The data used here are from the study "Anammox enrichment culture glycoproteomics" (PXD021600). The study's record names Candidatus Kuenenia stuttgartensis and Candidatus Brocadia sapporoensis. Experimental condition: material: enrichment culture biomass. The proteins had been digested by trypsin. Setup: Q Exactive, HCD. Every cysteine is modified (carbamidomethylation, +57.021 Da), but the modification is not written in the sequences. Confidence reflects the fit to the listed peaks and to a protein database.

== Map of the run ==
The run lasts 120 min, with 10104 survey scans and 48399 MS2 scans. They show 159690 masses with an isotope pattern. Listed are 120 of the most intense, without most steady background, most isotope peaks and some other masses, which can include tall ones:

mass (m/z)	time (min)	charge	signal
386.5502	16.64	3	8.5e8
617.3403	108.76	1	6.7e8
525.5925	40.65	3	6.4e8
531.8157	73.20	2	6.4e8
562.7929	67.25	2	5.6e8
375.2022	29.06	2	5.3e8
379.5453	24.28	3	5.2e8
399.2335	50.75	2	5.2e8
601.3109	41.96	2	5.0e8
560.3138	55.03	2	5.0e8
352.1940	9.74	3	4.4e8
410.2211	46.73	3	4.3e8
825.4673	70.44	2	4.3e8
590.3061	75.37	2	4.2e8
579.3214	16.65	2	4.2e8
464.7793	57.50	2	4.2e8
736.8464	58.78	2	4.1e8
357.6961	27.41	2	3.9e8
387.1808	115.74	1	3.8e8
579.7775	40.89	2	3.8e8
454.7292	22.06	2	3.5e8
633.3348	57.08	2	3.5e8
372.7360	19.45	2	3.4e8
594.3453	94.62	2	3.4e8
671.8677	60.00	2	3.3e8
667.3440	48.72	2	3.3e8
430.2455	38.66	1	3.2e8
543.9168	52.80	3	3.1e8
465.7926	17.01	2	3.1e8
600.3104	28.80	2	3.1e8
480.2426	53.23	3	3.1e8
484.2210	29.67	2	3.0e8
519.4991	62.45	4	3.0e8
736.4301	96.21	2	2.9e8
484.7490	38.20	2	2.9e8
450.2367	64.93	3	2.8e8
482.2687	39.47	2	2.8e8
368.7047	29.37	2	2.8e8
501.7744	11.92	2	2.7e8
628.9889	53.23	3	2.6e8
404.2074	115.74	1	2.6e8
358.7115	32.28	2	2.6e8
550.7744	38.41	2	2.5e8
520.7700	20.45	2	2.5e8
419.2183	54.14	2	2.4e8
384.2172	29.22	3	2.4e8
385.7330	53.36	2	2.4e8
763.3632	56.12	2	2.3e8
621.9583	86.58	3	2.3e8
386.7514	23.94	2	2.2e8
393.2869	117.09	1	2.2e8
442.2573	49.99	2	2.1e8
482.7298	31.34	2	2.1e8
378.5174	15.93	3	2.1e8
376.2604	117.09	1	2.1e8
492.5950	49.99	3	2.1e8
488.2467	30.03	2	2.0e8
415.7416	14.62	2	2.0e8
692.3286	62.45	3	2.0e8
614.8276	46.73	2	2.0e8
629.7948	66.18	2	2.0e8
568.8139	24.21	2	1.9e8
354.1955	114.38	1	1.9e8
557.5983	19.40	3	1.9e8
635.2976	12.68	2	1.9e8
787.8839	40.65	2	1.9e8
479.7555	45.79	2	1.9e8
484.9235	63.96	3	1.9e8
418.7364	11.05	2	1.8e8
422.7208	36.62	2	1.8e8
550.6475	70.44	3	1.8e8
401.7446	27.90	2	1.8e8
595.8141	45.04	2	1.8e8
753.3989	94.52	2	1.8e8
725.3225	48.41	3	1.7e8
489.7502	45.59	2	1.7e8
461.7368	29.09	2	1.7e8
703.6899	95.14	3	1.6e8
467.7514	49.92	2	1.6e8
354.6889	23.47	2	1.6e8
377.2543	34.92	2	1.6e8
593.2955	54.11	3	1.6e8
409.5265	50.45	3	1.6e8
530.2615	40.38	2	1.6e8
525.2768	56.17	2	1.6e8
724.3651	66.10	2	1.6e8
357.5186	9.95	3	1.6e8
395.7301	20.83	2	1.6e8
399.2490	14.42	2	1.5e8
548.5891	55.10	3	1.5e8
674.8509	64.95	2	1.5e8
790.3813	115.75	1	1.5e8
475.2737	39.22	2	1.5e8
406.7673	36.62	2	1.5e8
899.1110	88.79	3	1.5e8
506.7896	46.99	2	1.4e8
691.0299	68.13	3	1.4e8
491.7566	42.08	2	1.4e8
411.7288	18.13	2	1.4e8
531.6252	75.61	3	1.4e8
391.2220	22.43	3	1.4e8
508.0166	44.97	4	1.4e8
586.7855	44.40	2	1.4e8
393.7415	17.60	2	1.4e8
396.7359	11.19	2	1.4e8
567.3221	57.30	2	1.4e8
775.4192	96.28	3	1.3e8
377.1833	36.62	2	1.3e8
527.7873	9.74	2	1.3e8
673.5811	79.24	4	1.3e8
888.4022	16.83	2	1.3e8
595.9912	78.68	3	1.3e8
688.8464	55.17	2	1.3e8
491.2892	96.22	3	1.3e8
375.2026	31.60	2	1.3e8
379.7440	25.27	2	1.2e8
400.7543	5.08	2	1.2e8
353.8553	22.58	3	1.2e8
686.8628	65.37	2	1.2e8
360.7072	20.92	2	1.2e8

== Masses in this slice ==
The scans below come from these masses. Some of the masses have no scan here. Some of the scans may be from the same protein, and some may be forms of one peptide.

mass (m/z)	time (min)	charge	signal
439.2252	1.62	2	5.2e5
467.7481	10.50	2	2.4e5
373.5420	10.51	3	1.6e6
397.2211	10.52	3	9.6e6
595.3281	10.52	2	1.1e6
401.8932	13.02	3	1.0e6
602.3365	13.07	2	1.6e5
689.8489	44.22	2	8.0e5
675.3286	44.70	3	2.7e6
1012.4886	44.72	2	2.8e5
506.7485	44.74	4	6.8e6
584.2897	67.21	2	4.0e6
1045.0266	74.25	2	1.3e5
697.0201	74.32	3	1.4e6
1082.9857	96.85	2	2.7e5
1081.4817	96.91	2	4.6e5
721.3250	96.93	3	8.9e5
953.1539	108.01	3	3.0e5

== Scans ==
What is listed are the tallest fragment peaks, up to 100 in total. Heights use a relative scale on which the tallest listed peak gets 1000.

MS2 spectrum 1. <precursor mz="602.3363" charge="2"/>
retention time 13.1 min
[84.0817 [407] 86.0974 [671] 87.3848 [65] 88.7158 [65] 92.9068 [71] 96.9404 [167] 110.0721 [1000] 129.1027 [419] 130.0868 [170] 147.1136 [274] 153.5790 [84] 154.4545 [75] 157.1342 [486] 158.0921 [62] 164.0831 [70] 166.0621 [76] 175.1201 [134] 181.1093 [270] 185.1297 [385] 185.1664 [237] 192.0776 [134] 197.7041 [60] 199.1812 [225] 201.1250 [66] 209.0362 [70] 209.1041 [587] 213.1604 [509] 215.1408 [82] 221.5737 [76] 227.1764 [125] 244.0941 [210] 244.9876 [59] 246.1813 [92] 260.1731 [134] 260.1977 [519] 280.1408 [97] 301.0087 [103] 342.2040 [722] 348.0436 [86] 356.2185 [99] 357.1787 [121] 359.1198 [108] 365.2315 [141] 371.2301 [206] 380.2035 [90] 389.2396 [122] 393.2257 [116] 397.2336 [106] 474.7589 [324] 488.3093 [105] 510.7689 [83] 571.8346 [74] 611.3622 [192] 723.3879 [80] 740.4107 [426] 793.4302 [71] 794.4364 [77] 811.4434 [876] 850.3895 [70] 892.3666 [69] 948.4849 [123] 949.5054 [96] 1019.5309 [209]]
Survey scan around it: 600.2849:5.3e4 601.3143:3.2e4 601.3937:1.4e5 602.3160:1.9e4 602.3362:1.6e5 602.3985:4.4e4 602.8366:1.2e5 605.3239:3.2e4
Best match: AIAHAETIHAR[+14.0157]
Probability correct: 35%
Alternatives: something unlisted [65%]
From: Rubrerythrin-2 (rbr, Q1Q539, Kuenenia stuttgartiensis), if the peptide is right
Fragment ions:
ion	m/z
y2	260.1731
y3	397.2336
y5	611.3622
y6	740.4107
y7	811.4434
y8	948.4849
y8(2+)	474.7589
y9	1019.5309
b2	185.1297
b4	393.2257
y3-NH3	380.2035
y6-NH3	723.3879
y7-H2O	793.4302
a2	157.1342
a4	365.2315
int(AH-CO)	181.1093
int(AH)	209.1041
int(TI)	215.1408
int(AHA)	280.1408
immonium L/I	86.0974
immonium H	110.0721

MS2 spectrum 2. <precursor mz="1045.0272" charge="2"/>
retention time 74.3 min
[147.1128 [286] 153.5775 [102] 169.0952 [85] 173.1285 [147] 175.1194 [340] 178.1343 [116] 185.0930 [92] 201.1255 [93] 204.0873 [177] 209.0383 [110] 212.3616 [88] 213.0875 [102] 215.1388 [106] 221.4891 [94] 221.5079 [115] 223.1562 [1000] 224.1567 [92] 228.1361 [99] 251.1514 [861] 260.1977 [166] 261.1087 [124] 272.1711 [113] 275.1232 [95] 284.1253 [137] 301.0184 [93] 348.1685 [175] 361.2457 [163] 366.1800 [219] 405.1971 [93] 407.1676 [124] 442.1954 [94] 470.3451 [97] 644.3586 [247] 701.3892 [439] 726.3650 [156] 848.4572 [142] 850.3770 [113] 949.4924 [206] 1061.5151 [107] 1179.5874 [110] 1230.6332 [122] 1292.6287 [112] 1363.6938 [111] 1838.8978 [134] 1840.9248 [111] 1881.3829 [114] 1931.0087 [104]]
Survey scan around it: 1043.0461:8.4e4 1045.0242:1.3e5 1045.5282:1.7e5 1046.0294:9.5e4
Best match: HLN[+0.9840]GGFVANSAATFGPGETLK
Probability correct: 99%
Alternatives: none
From: Rubrerythrin-2 (rbr, Q1Q539, Kuenenia stuttgartiensis)
Fragment ions:
ion	m/z
y1	147.1128
y2	260.1977
y3	361.2457
y6	644.3586
y7	701.3892
y8	848.4572
y9	949.4924
y13	1292.6287
y14	1363.6938
y19	1838.8978
b2	251.1514
b3	366.1800
b7	726.3650
b3-H2O	348.1685
a2	223.1562
int(TL)	215.1388
int(PGE)	284.1253

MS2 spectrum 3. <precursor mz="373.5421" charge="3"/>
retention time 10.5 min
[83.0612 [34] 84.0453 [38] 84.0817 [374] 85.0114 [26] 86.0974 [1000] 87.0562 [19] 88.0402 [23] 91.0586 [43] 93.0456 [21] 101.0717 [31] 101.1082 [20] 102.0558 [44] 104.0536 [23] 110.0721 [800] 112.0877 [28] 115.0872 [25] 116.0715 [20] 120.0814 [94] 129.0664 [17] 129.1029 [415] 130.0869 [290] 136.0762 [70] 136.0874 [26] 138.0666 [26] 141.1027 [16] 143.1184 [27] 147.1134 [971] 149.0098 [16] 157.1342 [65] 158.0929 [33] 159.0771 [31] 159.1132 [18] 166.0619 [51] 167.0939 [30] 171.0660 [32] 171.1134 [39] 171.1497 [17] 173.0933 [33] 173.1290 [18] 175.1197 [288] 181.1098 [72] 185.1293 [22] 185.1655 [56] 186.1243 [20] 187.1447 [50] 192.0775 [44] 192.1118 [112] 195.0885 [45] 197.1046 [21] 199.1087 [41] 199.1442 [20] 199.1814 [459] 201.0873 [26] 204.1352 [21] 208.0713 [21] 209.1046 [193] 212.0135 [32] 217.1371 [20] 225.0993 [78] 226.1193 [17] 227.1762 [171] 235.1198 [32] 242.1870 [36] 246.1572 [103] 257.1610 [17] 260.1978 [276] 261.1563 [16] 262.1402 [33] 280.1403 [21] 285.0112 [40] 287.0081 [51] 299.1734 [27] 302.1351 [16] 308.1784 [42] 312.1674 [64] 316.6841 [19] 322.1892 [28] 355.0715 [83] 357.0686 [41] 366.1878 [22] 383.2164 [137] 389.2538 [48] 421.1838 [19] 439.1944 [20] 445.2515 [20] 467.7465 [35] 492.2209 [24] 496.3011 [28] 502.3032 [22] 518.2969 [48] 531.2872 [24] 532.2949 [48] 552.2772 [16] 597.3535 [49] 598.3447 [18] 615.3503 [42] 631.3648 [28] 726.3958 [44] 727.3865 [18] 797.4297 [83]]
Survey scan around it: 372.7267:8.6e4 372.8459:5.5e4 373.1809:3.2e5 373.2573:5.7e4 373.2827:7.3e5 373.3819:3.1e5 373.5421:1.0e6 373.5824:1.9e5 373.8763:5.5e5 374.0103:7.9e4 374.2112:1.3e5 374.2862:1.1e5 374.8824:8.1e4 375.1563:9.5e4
Best match: IAHAETIHAR
Probability correct: 98%
Alternatives: none
From: Rubrerythrin-2 (rbr, Q1Q539, Kuenenia stuttgartiensis)
Fragment ions:
ion	m/z
y1	175.1197
y2	246.1572
y3	383.2164
y3(2+)	192.1118
y4	496.3011
y5	597.3535
y6	726.3958
y7	797.4297
y8(2+)	467.7465
y8(3+)	312.1674
b2	185.1293
b3	322.1892
y1-NH3	158.0929
y3-NH3	366.1878
a2	157.1342
int(AHA)	280.1403
int(AET)	302.1351
int(HAET)	439.1944
immonium E-H2O	84.0453
immonium L/I	86.0974
immonium E	102.0558
immonium H	110.0721
immonium R-NH3	112.0877

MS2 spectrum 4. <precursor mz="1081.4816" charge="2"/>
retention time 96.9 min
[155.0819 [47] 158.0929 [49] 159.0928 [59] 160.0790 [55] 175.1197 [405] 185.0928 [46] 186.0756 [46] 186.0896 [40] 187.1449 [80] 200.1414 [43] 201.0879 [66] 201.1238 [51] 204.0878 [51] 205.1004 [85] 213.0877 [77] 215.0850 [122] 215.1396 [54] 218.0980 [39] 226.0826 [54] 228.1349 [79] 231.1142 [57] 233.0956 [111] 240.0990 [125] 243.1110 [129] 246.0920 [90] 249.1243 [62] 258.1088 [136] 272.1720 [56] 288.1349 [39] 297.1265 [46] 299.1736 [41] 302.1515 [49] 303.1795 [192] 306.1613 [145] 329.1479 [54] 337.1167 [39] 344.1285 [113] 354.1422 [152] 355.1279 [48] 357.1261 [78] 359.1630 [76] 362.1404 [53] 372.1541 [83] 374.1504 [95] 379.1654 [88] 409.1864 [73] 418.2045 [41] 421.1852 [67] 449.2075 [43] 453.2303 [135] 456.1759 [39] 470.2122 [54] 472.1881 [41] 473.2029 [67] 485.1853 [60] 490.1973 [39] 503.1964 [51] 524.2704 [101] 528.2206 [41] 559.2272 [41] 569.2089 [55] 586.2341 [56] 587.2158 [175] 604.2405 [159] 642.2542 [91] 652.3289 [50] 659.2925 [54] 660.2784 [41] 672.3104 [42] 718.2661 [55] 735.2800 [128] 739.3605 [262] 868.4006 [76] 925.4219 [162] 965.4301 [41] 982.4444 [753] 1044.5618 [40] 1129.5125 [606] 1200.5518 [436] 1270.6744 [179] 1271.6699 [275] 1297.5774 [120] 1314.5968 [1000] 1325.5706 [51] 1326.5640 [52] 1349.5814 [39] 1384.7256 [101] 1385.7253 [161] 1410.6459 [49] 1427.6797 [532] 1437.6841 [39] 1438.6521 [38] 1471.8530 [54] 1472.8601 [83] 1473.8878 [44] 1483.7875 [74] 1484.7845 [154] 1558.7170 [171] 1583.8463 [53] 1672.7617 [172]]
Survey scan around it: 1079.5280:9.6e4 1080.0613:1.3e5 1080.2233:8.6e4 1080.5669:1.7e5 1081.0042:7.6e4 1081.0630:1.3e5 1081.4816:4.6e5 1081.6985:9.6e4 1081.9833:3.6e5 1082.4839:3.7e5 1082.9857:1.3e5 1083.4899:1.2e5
Best match: MTEQNMINAFGGESQAFMR
Probability correct: 99%
Alternatives: none
From: Rubrerythrin-2 (rbr, Q1Q539, Kuenenia stuttgartiensis)
Fragment ions:
ion	m/z
y1	175.1197
y2	306.1613
y3	453.2303
y4	524.2704
y5	652.3289
y6	739.3605
y7	868.4006
y8	925.4219
y9	982.4444
y10	1129.5125
y11	1200.5518
y12	1314.5968
y13	1427.6797
y14	1558.7170
y15	1672.7617
y17(2+)	965.4301
b2	233.0956
b3	362.1404
b4	490.1973
b5	604.2405
b6	735.2800
y1-NH3	158.0929
y12-NH3	1297.5774
y13-NH3	1410.6459
b2-H2O	215.0850
b3-H2O	344.1285
b4-H2O	472.1881
b5-H2O	586.2341
b5-NH3	587.2158
a2	205.1004
int(NA)	186.0896
int(IN-CO)	200.1414
int(NM-CO)	218.0980
int(IN)	228.1349
int(EQ-H2O)	240.0990
int(QN)	243.1110
int(NM)	246.0920
int(EQ)	258.1088
int(INA)	299.1736
int(EQN-H2O)	354.1422
int(EQN)	372.1541
int(QNM)	374.1504
int(TEQN)	473.2029
int(EQNM)	503.1964

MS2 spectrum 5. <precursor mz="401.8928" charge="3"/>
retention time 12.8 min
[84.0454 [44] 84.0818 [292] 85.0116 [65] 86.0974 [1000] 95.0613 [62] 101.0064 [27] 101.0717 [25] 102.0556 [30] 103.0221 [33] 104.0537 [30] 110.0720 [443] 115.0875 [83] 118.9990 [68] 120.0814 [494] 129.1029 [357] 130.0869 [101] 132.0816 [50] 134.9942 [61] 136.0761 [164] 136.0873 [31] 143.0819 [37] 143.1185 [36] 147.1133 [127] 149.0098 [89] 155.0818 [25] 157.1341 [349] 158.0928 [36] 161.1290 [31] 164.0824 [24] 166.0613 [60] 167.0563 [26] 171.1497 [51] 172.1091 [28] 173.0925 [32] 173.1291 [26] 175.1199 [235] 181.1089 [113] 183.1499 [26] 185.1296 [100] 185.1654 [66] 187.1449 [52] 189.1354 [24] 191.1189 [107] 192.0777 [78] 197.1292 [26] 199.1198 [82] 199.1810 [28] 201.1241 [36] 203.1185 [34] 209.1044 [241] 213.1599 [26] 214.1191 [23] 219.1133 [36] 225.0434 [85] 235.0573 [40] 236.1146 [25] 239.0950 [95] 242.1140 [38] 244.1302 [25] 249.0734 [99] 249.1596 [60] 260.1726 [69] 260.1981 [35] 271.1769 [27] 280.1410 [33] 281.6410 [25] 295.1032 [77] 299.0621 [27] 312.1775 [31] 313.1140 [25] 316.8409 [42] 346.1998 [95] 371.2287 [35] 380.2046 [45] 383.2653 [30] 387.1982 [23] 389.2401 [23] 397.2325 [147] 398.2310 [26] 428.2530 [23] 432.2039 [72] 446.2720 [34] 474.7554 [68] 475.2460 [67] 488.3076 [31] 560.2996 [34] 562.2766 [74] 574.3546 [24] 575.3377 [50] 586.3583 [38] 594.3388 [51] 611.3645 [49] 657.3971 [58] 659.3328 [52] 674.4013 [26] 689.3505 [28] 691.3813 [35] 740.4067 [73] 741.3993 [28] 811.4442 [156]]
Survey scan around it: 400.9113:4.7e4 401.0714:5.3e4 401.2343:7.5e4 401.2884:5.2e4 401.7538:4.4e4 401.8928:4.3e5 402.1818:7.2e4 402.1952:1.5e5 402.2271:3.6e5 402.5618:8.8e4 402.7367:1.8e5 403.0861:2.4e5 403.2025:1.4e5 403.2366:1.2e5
Best match: AIAHAETIHAR[+14.0157]
Probability correct: 65%
Alternatives: something unlisted [35%]
From: Rubrerythrin-2 (rbr, Q1Q539, Kuenenia stuttgartiensis), if the peptide is right
Fragment ions:
ion	m/z
y1	189.1354
y2	260.1726
y3	397.2325
y3(2+)	199.1198
y5	611.3645
y6	740.4067
y7	811.4442
y8(2+)	474.7554
y8(3+)	316.8409
b2	185.1296
y1-NH3	172.1091
y3-NH3	380.2046
y5-NH3	594.3388
a2	157.1341
int(AHA)	280.1410
immonium E-H2O	84.0454
immonium L/I	86.0974
immonium E	102.0556
immonium H	110.0720

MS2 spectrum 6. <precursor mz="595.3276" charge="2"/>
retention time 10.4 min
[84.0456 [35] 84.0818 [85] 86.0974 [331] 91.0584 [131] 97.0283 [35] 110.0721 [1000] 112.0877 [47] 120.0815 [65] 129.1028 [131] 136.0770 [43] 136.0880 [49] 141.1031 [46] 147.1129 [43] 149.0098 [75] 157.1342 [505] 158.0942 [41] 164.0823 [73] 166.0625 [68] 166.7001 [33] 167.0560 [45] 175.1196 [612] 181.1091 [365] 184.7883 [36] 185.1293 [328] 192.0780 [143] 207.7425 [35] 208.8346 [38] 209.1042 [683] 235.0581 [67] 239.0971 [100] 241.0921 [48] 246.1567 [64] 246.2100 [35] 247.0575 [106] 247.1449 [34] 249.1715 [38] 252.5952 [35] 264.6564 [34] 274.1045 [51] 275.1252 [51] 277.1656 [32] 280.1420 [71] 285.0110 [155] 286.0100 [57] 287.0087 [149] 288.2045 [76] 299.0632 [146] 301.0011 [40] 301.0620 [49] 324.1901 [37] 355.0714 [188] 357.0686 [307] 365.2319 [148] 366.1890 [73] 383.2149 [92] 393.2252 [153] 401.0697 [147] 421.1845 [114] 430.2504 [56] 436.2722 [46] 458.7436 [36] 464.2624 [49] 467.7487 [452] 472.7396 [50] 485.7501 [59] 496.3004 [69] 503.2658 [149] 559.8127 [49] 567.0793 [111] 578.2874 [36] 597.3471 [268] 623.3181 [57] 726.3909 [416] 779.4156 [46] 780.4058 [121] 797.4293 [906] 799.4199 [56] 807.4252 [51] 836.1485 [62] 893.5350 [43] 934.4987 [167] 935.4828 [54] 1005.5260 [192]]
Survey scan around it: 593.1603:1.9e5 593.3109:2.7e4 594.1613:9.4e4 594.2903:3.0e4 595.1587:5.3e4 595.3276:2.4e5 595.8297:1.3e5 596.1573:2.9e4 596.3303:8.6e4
Against scan 3, this peptide measures about 71.04 Da heavier. The two peak together, so the shorter may have broken off the longer in the ion source. The peaks in common include that scan's y1, y2, y3, y4, y5, y6, y7 and y8(2+). Shifted by that mass: that scan's b3 to 393.2252 (b4 here).
Best match: AIAHAETIHAR
Probability correct: 99%
Alternatives: none
From: Rubrerythrin-2 (rbr, Q1Q539, Kuenenia stuttgartiensis)
Fragment ions:
ion	m/z
y1	175.1196
y2	246.1567
y3	383.2149
y4	496.3004
y5	597.3471
y6	726.3909
y7	797.4293
y8(2+)	467.7487
y9	1005.5260
y9(2+)	503.2658
y10(2+)	559.8127
b2	185.1293
b4	393.2252
b5	464.2624
y1-NH3	158.0942
y3-NH3	366.1890
y7-H2O	779.4156
y7-NH3	780.4058
y8-H2O(2+)	458.7436
a2	157.1342
a4	365.2319
int(AH-CO)	181.1091
int(AH)	209.1042
int(AHA)	280.1420
immonium E-H2O	84.0456
immonium L/I	86.0974
immonium H	110.0721
immonium R-NH3	112.0877

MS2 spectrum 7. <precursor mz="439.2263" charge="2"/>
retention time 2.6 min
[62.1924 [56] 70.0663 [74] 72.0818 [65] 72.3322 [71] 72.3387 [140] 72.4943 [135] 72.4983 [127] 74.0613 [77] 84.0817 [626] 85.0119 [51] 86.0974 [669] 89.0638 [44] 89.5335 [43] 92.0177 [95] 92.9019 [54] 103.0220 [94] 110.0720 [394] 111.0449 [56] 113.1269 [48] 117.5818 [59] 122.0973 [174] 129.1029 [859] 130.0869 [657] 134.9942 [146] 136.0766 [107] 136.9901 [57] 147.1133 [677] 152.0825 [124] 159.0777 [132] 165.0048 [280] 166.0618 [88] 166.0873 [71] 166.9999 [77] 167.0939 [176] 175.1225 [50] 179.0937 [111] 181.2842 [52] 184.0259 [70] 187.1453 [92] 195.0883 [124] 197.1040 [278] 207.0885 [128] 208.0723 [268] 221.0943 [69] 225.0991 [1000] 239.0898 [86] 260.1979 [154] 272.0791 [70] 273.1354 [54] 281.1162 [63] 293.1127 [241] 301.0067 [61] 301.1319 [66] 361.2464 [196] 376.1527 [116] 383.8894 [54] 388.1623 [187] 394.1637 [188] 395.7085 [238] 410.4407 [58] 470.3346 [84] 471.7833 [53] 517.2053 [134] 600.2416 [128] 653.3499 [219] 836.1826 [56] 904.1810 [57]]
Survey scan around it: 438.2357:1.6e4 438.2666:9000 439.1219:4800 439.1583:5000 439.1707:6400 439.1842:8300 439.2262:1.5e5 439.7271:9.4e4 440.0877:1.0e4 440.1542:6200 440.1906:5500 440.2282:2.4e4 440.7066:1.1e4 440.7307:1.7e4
Best match: SHYETLK
Probability correct: 99%
Alternatives: none
From: Rubrerythrin-2 (rbr, Q1Q539, Kuenenia stuttgartiensis)
Fragment ions:
ion	m/z
y1	147.1133
y2	260.1979
y3	361.2464
y5	653.3499
y6(2+)	395.7085
b2	225.0991
b3	388.1623
b4	517.2053
y1-H2O	129.1029
y1-NH3	130.0869
b2-H2O	207.0885
b5-H2O	600.2416
a2	197.1040
int(HY-CO)	273.1354
int(YE)	293.1127
int(HY)	301.1319
int(YET-H2O)	376.1527
int(YET)	394.1637
immonium T	74.0613
immonium K-NH3	84.0817
immonium L/I	86.0974
immonium H	110.0720
immonium Y	136.0766

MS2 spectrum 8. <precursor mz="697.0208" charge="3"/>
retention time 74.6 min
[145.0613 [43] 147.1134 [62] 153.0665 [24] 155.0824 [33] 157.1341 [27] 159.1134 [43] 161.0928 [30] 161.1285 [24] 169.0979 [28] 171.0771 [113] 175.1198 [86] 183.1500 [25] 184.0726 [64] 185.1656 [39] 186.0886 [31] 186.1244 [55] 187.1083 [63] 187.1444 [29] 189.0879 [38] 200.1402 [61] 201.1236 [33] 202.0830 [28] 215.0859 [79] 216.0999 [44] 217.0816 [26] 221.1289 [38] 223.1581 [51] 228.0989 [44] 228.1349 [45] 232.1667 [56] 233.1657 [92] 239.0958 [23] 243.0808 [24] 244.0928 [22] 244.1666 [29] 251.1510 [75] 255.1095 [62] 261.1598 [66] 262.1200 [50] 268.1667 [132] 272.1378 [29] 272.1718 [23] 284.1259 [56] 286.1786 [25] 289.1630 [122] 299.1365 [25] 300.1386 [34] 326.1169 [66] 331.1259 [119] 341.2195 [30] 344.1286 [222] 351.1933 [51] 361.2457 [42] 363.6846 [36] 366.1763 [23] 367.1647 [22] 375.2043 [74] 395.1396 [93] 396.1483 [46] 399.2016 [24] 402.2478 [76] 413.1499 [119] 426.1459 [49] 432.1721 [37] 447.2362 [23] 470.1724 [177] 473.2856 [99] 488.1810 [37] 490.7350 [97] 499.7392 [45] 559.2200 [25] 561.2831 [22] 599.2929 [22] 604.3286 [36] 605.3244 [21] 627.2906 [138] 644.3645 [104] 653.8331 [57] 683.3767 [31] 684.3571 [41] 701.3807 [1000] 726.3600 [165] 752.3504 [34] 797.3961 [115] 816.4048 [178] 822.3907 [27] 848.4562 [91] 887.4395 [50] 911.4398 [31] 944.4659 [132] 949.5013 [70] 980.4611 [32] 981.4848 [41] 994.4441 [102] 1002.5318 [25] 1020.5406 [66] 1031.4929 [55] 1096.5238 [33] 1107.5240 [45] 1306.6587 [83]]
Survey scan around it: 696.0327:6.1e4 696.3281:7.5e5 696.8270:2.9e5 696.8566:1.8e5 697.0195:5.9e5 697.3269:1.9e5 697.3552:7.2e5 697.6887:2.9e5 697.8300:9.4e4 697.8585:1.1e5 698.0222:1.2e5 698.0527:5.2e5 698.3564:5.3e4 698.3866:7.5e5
The same neutral mass as scan 2, in a different charge state and at about the same time. The peaks in common include that scan's b3, b7, y1, y3, y6, y7, y8 and y9.
Best match: HLN[+0.9840]GGFVANSAATFGPGETLK
Probability correct: 98%
Alternatives: none
From: Rubrerythrin-2 (rbr, Q1Q539, Kuenenia stuttgartiensis)
Fragment ions:
ion	m/z
y1	147.1134
y3	361.2457
y6	644.3645
y7	701.3807
y7(2+)	351.1933
y8	848.4562
y9	949.5013
y10	1020.5406
b2	251.1510
b3	366.1763
b6	627.2906
b7	726.3600
b7(2+)	363.6846
b8	797.3961
b8(2+)	399.2016
b9	911.4398
b10(2+)	499.7392
y7-H2O	683.3767
y7-NH3	684.3571
y10-H2O	1002.5318
b10-H2O	980.4611
b10-H2O(2+)	490.7350
a2	223.1581
a6	599.2929
int(GGF)	262.1200
int(PGE)	284.1259
int(GFVA)	375.2043

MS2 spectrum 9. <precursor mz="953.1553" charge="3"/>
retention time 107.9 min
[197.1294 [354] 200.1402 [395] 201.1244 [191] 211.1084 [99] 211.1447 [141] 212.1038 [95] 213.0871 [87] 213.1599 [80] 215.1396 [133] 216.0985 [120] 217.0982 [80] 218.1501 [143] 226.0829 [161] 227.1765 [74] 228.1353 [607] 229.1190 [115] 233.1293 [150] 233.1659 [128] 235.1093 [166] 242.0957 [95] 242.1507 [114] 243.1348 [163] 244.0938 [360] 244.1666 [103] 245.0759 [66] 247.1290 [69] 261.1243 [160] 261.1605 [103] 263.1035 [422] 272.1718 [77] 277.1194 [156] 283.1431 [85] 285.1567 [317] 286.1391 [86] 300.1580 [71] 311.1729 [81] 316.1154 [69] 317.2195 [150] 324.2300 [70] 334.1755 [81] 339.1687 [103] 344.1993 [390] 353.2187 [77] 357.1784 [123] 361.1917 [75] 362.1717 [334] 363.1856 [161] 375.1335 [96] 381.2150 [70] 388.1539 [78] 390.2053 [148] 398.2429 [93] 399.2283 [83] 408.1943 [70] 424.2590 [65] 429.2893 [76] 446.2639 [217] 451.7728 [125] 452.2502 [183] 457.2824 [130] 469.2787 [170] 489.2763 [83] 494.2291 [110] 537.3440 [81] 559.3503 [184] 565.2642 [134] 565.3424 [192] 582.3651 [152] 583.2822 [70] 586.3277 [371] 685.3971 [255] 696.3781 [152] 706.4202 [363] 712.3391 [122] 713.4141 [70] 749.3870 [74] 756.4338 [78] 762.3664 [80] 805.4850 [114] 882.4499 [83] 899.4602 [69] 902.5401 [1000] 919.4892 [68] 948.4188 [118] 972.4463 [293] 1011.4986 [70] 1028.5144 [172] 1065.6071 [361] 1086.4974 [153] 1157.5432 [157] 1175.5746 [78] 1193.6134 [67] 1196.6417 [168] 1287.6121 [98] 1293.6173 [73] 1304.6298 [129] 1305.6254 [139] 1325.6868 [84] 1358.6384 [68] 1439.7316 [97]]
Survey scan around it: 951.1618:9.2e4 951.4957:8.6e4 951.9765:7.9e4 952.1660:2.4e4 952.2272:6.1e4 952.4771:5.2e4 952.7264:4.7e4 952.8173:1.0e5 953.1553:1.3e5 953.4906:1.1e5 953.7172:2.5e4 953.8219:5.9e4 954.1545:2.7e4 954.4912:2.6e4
Best match: NLGLALMGEEFEINEMYPVFIEVAK via the M+1 peak
Probability correct: 99%
Alternatives: none
From: Rubrerythrin-2 (rbr, Q1Q539, Kuenenia stuttgartiensis)
Fragment ions:
ion	m/z
y2	218.1501
y3	317.2195
y4	446.2639
y5	559.3503
y6	706.4202
y7	805.4850
y8	902.5401
y8(2+)	451.7728
y9	1065.6071
y10	1196.6417
y11	1325.6868
y12	1439.7316
b2	228.1353
b3	285.1567
b4	398.2429
b5	469.2787
b6	582.3651
b7	713.4141
b9	899.4602
b10	1028.5144
b11	1175.5746
b12	1304.6298
y2-NH3	201.1244
b2-NH3	211.1084
b4-NH3	381.2150
b5-NH3	452.2502
b6-NH3	565.3424
b7-NH3	696.3781
b9-NH3	882.4499
b10-NH3	1011.4986
b12-NH3	1287.6121
a2	200.1402
int(PV)	197.1294
int(EI-CO)	215.1396
int(NE-CO)	216.0985
int(NE-H2O)	226.0829
int(EV)	229.1190
int(YP-CO)	233.1293
int(FI-CO)	233.1659
int(GLA)	242.1507
int(EI)	243.1348
int(NE)	244.0938
int(YP)	261.1243
int(FI)	261.1605
int(EF)	277.1194
int(EVA)	300.1580
int(GEE)	316.1154
int(EIN-H2O)	339.1687
int(PVF)	344.1993
int(EIN)	357.1784
int(NEM)	375.1335
int(FEI)	390.2053
int(PVFI)	457.2824
int(VFIE)	489.2763
int(PVFIE)	586.3277
int(PVFIEV)	685.3971
b12+i	1305.6254

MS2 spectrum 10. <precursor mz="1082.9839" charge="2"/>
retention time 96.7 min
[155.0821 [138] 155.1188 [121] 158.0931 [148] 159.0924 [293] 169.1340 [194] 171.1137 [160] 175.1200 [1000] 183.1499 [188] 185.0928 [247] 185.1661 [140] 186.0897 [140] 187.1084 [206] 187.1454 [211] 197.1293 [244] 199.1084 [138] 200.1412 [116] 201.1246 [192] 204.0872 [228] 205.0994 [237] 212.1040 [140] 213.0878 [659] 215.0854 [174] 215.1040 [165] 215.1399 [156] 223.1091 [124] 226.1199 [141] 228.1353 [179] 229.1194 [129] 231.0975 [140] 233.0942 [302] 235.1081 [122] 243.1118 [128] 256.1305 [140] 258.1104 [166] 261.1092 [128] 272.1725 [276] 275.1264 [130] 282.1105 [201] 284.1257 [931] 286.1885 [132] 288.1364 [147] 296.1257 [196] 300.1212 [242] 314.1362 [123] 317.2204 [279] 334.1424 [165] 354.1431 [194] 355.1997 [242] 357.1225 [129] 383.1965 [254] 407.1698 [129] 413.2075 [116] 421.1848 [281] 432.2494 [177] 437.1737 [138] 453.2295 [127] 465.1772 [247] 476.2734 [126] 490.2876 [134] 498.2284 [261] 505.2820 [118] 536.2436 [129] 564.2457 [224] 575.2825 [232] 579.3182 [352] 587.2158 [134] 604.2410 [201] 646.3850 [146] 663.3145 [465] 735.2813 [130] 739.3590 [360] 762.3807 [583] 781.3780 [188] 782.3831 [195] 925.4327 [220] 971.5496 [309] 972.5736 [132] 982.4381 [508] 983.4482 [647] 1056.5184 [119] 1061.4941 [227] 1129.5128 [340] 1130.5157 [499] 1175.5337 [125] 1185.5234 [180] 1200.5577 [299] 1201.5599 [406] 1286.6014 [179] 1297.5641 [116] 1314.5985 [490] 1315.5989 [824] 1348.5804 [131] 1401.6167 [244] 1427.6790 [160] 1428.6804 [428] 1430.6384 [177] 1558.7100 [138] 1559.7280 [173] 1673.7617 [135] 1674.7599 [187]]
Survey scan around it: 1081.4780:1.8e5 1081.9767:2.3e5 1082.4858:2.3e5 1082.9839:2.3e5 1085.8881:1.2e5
Best match: MTEQNMINAFGGESQAFMR via the M+3 peak
Probability correct: 95%
Alternatives: none
From: Rubrerythrin-2 (rbr, Q1Q539, Kuenenia stuttgartiensis)
Fragment ions:
ion	m/z
y1	175.1200
y3	453.2295
y6	739.3590
y8	925.4327
y9	982.4381
y10	1129.5128
y11	1200.5577
y12	1314.5985
y13	1427.6790
y14	1558.7100
b2	233.0942
b5	604.2410
b6	735.2813
y1-NH3	158.0931
y12-NH3	1297.5641
b2-H2O	215.0854
b5-NH3	587.2158
a2	205.0994
a3	334.1424
y9+i	983.4482
y10+i	1130.5157
y11+i	1201.5599
y12+i	1315.5989
y13+i	1428.6804

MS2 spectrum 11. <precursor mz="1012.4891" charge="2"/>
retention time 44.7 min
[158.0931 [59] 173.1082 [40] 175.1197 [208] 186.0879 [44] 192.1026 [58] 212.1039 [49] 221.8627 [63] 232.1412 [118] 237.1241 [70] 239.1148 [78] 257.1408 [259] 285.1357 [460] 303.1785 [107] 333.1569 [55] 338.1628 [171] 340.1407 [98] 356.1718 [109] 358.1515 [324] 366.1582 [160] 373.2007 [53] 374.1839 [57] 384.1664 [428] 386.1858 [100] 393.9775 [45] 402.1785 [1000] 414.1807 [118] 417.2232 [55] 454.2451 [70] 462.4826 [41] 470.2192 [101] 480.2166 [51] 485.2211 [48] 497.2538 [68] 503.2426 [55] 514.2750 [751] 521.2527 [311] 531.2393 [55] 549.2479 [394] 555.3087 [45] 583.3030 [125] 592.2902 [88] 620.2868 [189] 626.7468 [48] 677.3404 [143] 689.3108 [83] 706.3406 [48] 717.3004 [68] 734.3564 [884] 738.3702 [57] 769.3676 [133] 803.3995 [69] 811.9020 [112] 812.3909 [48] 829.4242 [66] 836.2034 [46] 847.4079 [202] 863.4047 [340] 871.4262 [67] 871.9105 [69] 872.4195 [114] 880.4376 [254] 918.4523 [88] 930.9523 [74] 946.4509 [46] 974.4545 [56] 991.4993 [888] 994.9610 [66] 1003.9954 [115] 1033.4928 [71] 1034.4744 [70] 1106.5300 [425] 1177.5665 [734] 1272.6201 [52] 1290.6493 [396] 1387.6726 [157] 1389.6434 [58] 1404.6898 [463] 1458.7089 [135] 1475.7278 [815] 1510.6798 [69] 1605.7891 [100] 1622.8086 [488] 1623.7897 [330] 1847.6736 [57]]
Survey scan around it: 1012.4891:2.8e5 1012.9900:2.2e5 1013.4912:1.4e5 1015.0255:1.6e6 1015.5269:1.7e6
Best match: YTHFANLADKEGYPNAGR
Probability correct: 99%
Alternatives: none
From: Rubrerythrin-2 (rbr, Q1Q539, Kuenenia stuttgartiensis)
Fragment ions:
ion	m/z
y1	175.1197
y2	232.1412
y3	303.1785
y4	417.2232
y5	514.2750
y6	677.3404
y7	734.3564
y8	863.4047
y9	991.4993
y10	1106.5300
y11	1177.5665
y12	1290.6493
y13	1404.6898
y14	1475.7278
y14(2+)	738.3702
y15	1622.8086
y15(2+)	811.9020
y16(2+)	880.4376
y17(2+)	930.9523
b3	402.1785
b4	549.2479
b5	620.2868
b7	847.4079
b8	918.4523
y1-NH3	158.0931
y5-NH3	497.2538
y13-NH3	1387.6726
y14-NH3	1458.7089
y15-NH3	1605.7891
y15-NH3(2+)	803.3995
y16-H2O(2+)	871.4262
y16-NH3(2+)	871.9105
b3-H2O	384.1664
b4-H2O	531.2393
b6-NH3	717.3004
b11-H2O	1272.6201
a2	237.1241
a3	374.1839
a4	521.2527
a5	592.2902
int(AN)	186.0879
int(PN)	212.1039
int(TH)	239.1148
int(HF-CO)	257.1408
int(HF)	285.1357
int(FAN)	333.1569
int(HFA)	356.1718
int(THF)	386.1858
int(HFAN)	470.2192
y16-NH3(2+)+i	872.4195

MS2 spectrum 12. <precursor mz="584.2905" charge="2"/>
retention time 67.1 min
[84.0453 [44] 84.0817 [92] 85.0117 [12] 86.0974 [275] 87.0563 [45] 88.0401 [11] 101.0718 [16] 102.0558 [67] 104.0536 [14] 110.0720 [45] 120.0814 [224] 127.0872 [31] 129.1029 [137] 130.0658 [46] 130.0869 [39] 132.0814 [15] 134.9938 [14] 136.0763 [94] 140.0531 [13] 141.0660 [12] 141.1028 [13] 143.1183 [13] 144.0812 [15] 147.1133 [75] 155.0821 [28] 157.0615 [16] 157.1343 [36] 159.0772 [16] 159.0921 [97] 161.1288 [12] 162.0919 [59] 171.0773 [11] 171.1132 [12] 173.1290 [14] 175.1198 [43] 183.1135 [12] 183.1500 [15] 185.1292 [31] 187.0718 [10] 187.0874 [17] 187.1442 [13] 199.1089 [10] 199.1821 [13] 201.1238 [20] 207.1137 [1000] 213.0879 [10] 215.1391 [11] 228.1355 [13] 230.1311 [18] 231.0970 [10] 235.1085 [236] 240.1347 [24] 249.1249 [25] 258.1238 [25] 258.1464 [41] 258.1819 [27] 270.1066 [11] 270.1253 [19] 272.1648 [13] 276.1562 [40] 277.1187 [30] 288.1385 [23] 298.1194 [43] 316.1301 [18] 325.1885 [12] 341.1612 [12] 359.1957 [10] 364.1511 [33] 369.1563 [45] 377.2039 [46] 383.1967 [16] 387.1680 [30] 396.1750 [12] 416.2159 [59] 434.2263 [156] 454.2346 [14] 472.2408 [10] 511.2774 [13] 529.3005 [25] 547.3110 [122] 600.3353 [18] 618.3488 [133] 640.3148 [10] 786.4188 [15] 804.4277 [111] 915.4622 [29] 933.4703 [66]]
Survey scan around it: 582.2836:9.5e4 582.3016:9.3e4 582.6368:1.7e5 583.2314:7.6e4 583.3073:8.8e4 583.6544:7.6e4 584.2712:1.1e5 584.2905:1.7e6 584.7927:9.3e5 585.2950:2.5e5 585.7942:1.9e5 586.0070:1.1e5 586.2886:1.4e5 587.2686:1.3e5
Best match: SFEWALGTEK
Probability correct: 99%
Alternatives: none
From: Rubrerythrin-2 (rbr, Q1Q539, Kuenenia stuttgartiensis)
Fragment ions:
ion	m/z
y1	147.1133
y2	276.1562
y3	377.2039
y4	434.2263
y5	547.3110
y6	618.3488
y7	804.4277
y8	933.4703
b2	235.1085
b3	364.1511
y1-H2O	129.1029
y1-NH3	130.0869
y2-H2O	258.1464
y3-H2O	359.1957
y4-H2O	416.2159
y5-H2O	529.3005
y6-H2O	600.3353
y7-H2O	786.4188
y8-H2O	915.4622
a2	207.1137
int(GT-H2O)	141.0660
int(LG-CO)	143.1183
int(AL-CO)	157.1343
int(GT)	159.0772
int(LG)	171.1132
int(AL)	185.1292
int(TE-H2O)	213.0879
int(WA-CO)	230.1311
int(TE)	231.0970
int(FE-CO)	249.1249
int(WA)	258.1238
int(FE)	277.1187
int(EW-H2O)	298.1194
int(EW)	316.1301
int(EWA-H2O)	369.1563
int(EWA)	387.1680
immonium E-H2O	84.0453
immonium K-NH3	84.0817
immonium L/I	86.0974
immonium E	102.0558
immonium F	120.0814
immonium W	159.0921

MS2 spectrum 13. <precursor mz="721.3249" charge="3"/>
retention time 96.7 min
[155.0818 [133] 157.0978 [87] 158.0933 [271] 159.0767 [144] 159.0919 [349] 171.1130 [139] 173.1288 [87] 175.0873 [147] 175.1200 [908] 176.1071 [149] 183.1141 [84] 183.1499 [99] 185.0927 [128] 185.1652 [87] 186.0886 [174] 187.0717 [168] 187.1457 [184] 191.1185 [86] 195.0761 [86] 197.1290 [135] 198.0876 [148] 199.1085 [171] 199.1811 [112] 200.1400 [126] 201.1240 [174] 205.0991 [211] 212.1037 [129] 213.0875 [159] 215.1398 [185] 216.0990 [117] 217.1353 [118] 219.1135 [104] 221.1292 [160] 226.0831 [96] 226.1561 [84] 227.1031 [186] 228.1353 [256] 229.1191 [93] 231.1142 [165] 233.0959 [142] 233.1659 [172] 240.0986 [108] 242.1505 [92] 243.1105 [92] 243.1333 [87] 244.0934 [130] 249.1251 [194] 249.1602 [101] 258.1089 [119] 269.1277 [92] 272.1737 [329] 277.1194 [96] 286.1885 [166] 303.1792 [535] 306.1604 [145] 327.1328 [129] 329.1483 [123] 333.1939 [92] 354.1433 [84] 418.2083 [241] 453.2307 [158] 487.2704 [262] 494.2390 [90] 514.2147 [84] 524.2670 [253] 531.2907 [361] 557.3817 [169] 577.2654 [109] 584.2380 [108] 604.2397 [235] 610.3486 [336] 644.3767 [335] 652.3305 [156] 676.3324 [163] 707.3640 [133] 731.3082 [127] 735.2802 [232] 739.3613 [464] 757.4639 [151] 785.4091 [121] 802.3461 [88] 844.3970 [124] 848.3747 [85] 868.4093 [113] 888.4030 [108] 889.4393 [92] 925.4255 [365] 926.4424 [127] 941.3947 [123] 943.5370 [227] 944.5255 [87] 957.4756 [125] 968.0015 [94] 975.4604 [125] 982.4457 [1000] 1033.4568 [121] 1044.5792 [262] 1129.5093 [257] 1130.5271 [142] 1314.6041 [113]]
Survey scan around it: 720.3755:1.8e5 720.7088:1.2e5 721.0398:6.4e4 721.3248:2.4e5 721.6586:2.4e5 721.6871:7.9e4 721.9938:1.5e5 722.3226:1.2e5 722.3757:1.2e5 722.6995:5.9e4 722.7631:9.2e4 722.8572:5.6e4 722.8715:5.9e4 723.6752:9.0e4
Same neutral mass as scan 4, in a different charge state and at about the same time. Shared peaks include that scan's y4, y5, y6, y7, y8, y9, y10 and y12.
Best match: MTEQNMINAFGGESQAFMR
Probability correct: 99%
Alternatives: none
From: Rubrerythrin-2 (rbr, Q1Q539, Kuenenia stuttgartiensis)
Fragment ions:
ion	m/z
y1	175.1200
y2	306.1604
y3	453.2307
y4	524.2670
y5	652.3305
y6	739.3613
y7	868.4093
y8	925.4255
y9	982.4457
y10	1129.5093
y12	1314.6041
b2	233.0959
b5	604.2397
b6	735.2802
b7	848.3747
b9	1033.4568
y1-NH3	158.0933
a2	205.0991
int(GGE-H2O)	226.0831
int(GGE)	244.0934
Likely also present: FTAEQVVNPETGEILLDAGR, 3+, precursor 720.37. Ions: b2 249.1251, y3 303.1792, y4 418.2083, y5 531.2907, b5 577.2654, y6 644.3767, b6 676.3324, y7 757.4639, y10 1044.5792

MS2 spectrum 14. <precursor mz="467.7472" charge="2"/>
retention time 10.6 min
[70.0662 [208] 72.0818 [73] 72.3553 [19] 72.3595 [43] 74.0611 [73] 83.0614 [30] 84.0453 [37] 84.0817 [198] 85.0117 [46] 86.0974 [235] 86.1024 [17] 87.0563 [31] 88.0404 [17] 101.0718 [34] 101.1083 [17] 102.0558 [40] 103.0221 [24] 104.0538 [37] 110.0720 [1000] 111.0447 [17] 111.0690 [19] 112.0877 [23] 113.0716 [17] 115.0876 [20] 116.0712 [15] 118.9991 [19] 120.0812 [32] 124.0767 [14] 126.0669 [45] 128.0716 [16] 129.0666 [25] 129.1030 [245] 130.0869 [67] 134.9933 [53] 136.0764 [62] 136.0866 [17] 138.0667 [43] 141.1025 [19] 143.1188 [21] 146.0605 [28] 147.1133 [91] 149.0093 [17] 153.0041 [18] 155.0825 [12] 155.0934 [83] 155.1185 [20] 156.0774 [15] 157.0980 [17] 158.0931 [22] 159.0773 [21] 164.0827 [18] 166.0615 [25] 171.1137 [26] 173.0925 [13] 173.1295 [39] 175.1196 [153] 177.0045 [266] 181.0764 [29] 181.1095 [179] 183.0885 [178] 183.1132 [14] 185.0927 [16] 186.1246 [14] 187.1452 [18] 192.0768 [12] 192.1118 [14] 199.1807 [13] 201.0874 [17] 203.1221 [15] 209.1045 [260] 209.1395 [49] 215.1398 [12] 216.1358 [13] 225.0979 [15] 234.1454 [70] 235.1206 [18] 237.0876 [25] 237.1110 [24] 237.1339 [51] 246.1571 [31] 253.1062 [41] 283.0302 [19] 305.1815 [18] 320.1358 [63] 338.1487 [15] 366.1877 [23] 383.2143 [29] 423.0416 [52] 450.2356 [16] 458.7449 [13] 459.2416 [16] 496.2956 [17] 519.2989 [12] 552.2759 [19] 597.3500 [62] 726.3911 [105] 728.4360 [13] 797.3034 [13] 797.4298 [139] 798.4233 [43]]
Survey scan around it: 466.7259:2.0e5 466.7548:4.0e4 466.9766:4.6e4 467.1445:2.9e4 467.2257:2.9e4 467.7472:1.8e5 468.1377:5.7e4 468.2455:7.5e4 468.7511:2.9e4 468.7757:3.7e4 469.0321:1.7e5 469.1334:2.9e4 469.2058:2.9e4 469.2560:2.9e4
Relative to scan 3, this peptide measures about 184.12 Da lighter. The two peak together, so the shorter may have broken off the longer in the ion source. The peaks in common include scan 3's y1, y2, y3, y4, y5, y6 and y7.
Best match: HAETIHAR
Probability correct: 99%
Alternatives: none
From: Rubrerythrin-2 (rbr, Q1Q539, Kuenenia stuttgartiensis)
Fragment ions:
ion	m/z
y1	175.1196
y2	246.1571
y3	383.2143
y4	496.2956
y5	597.3500
y6	726.3911
y7	797.4298
b2	209.1045
b3	338.1487
b5	552.2759
y1-NH3	158.0931
y3-NH3	366.1877
b3-H2O	320.1358
a2	181.1095
p-H2O(2+)	458.7449
int(AE-CO)	173.0925
int(TI-CO)	187.1452
int(AE)	201.0874
int(TI)	215.1398
immonium T	74.0611
immonium E-H2O	84.0453
immonium L/I	86.0974
immonium E	102.0558
immonium H	110.0720
immonium R-NH3	112.0877

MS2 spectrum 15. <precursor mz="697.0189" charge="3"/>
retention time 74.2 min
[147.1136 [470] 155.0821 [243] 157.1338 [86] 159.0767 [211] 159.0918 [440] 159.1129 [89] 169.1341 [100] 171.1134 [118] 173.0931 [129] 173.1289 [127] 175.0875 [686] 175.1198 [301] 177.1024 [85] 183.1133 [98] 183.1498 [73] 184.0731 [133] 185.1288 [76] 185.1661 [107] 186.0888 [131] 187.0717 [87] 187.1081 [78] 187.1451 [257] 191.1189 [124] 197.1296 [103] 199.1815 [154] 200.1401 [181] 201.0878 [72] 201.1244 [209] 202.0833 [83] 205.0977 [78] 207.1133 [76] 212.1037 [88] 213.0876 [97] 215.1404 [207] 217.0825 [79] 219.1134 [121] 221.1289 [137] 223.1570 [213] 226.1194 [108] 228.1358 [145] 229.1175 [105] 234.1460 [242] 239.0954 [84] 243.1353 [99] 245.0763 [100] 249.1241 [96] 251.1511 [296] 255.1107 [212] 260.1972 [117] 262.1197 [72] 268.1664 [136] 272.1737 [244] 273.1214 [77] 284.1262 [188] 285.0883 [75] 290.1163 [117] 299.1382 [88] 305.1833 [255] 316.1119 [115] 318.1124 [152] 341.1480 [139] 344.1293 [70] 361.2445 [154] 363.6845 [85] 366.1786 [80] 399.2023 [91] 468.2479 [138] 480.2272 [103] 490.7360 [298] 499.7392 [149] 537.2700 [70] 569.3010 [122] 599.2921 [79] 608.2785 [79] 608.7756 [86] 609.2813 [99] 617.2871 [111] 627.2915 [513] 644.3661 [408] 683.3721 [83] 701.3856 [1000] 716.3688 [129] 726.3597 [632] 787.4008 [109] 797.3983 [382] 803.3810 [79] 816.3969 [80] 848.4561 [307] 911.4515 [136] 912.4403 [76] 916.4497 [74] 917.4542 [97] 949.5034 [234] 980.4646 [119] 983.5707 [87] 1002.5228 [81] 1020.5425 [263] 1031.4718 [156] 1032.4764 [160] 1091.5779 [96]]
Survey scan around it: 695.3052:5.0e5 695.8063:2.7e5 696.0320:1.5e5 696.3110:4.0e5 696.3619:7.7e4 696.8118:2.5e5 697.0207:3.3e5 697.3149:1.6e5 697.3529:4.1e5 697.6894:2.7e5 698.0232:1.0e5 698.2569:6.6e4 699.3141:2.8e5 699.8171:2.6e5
The same neutral mass as scan 2, in a different charge state and at about the same time. The peaks in common include that scan's b7, y1, y2, y3, y6, y7, y8 and y9.
Best match: HLN[+0.9840]GGFVANSAATFGPGETLK
Probability correct: 98%
Alternatives: none
From: Rubrerythrin-2 (rbr, Q1Q539, Kuenenia stuttgartiensis)
Fragment ions:
ion	m/z
y1	147.1136
y2	260.1972
y3	361.2445
y6	644.3661
y7	701.3856
y8	848.4561
y9	949.5034
y10	1020.5425
y11	1091.5779
b2	251.1511
b3	366.1786
b4(2+)	212.1037
b5	480.2272
b6	627.2915
b7	726.3597
b7(2+)	363.6845
b8	797.3983
b8(2+)	399.2023
b10(2+)	499.7392
y7-H2O	683.3721
y10-H2O	1002.5228
b6-H2O	609.2813
b10-H2O	980.4646
b10-H2O(2+)	490.7360
a2	223.1570
a6	599.2921
int(ANS-H2O)	255.1107
int(GGF)	262.1197
int(ANS)	273.1214
int(PGE)	284.1262
int(GPGE)	341.1480

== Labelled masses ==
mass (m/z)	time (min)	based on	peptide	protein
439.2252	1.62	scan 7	SHYETLK	rbr
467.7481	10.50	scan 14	HAETIHAR	rbr
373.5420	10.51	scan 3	IAHAETIHAR	rbr
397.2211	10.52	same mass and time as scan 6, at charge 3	AIAHAETIHAR	rbr
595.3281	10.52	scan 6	AIAHAETIHAR	rbr
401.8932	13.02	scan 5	AIAHAETIHAR[+14.0157] (uncertain)	rbr, if the peptide is right
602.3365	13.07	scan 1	AIAHAETIHAR[+14.0157] (only a guess)	rbr, if the peptide is right
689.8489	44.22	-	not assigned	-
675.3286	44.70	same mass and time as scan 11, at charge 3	YTHFANLADKEGYPNAGR	rbr
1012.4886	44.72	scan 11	YTHFANLADKEGYPNAGR	rbr
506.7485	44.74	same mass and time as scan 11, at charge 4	YTHFANLADKEGYPNAGR	rbr
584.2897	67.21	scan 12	SFEWALGTEK	rbr
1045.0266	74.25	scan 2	HLN[+0.9840]GGFVANSAATFGPGETLK	rbr
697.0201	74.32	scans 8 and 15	HLN[+0.9840]GGFVANSAATFGPGETLK	rbr
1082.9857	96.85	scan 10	MTEQNMINAFGGESQAFMR via the M+3 peak	rbr
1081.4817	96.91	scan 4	MTEQNMINAFGGESQAFMR	rbr
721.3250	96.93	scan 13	MTEQNMINAFGGESQAFMR	rbr
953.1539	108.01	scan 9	NLGLALMGEEFEINEMYPVFIEVAK via the M+1 peak	rbr

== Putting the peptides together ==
- Scans 2, 3, 4, 6, 7, 8, 9, 10, 11, 12, 13, 14 and 15: 9 peptides of Rubrerythrin-2 (rbr, Q1Q539, Kuenenia stuttgartiensis). These scans cover residues 4-40, 44-107 and 117-126 of its 182 residues. Scans 1 and 5 may belong here too.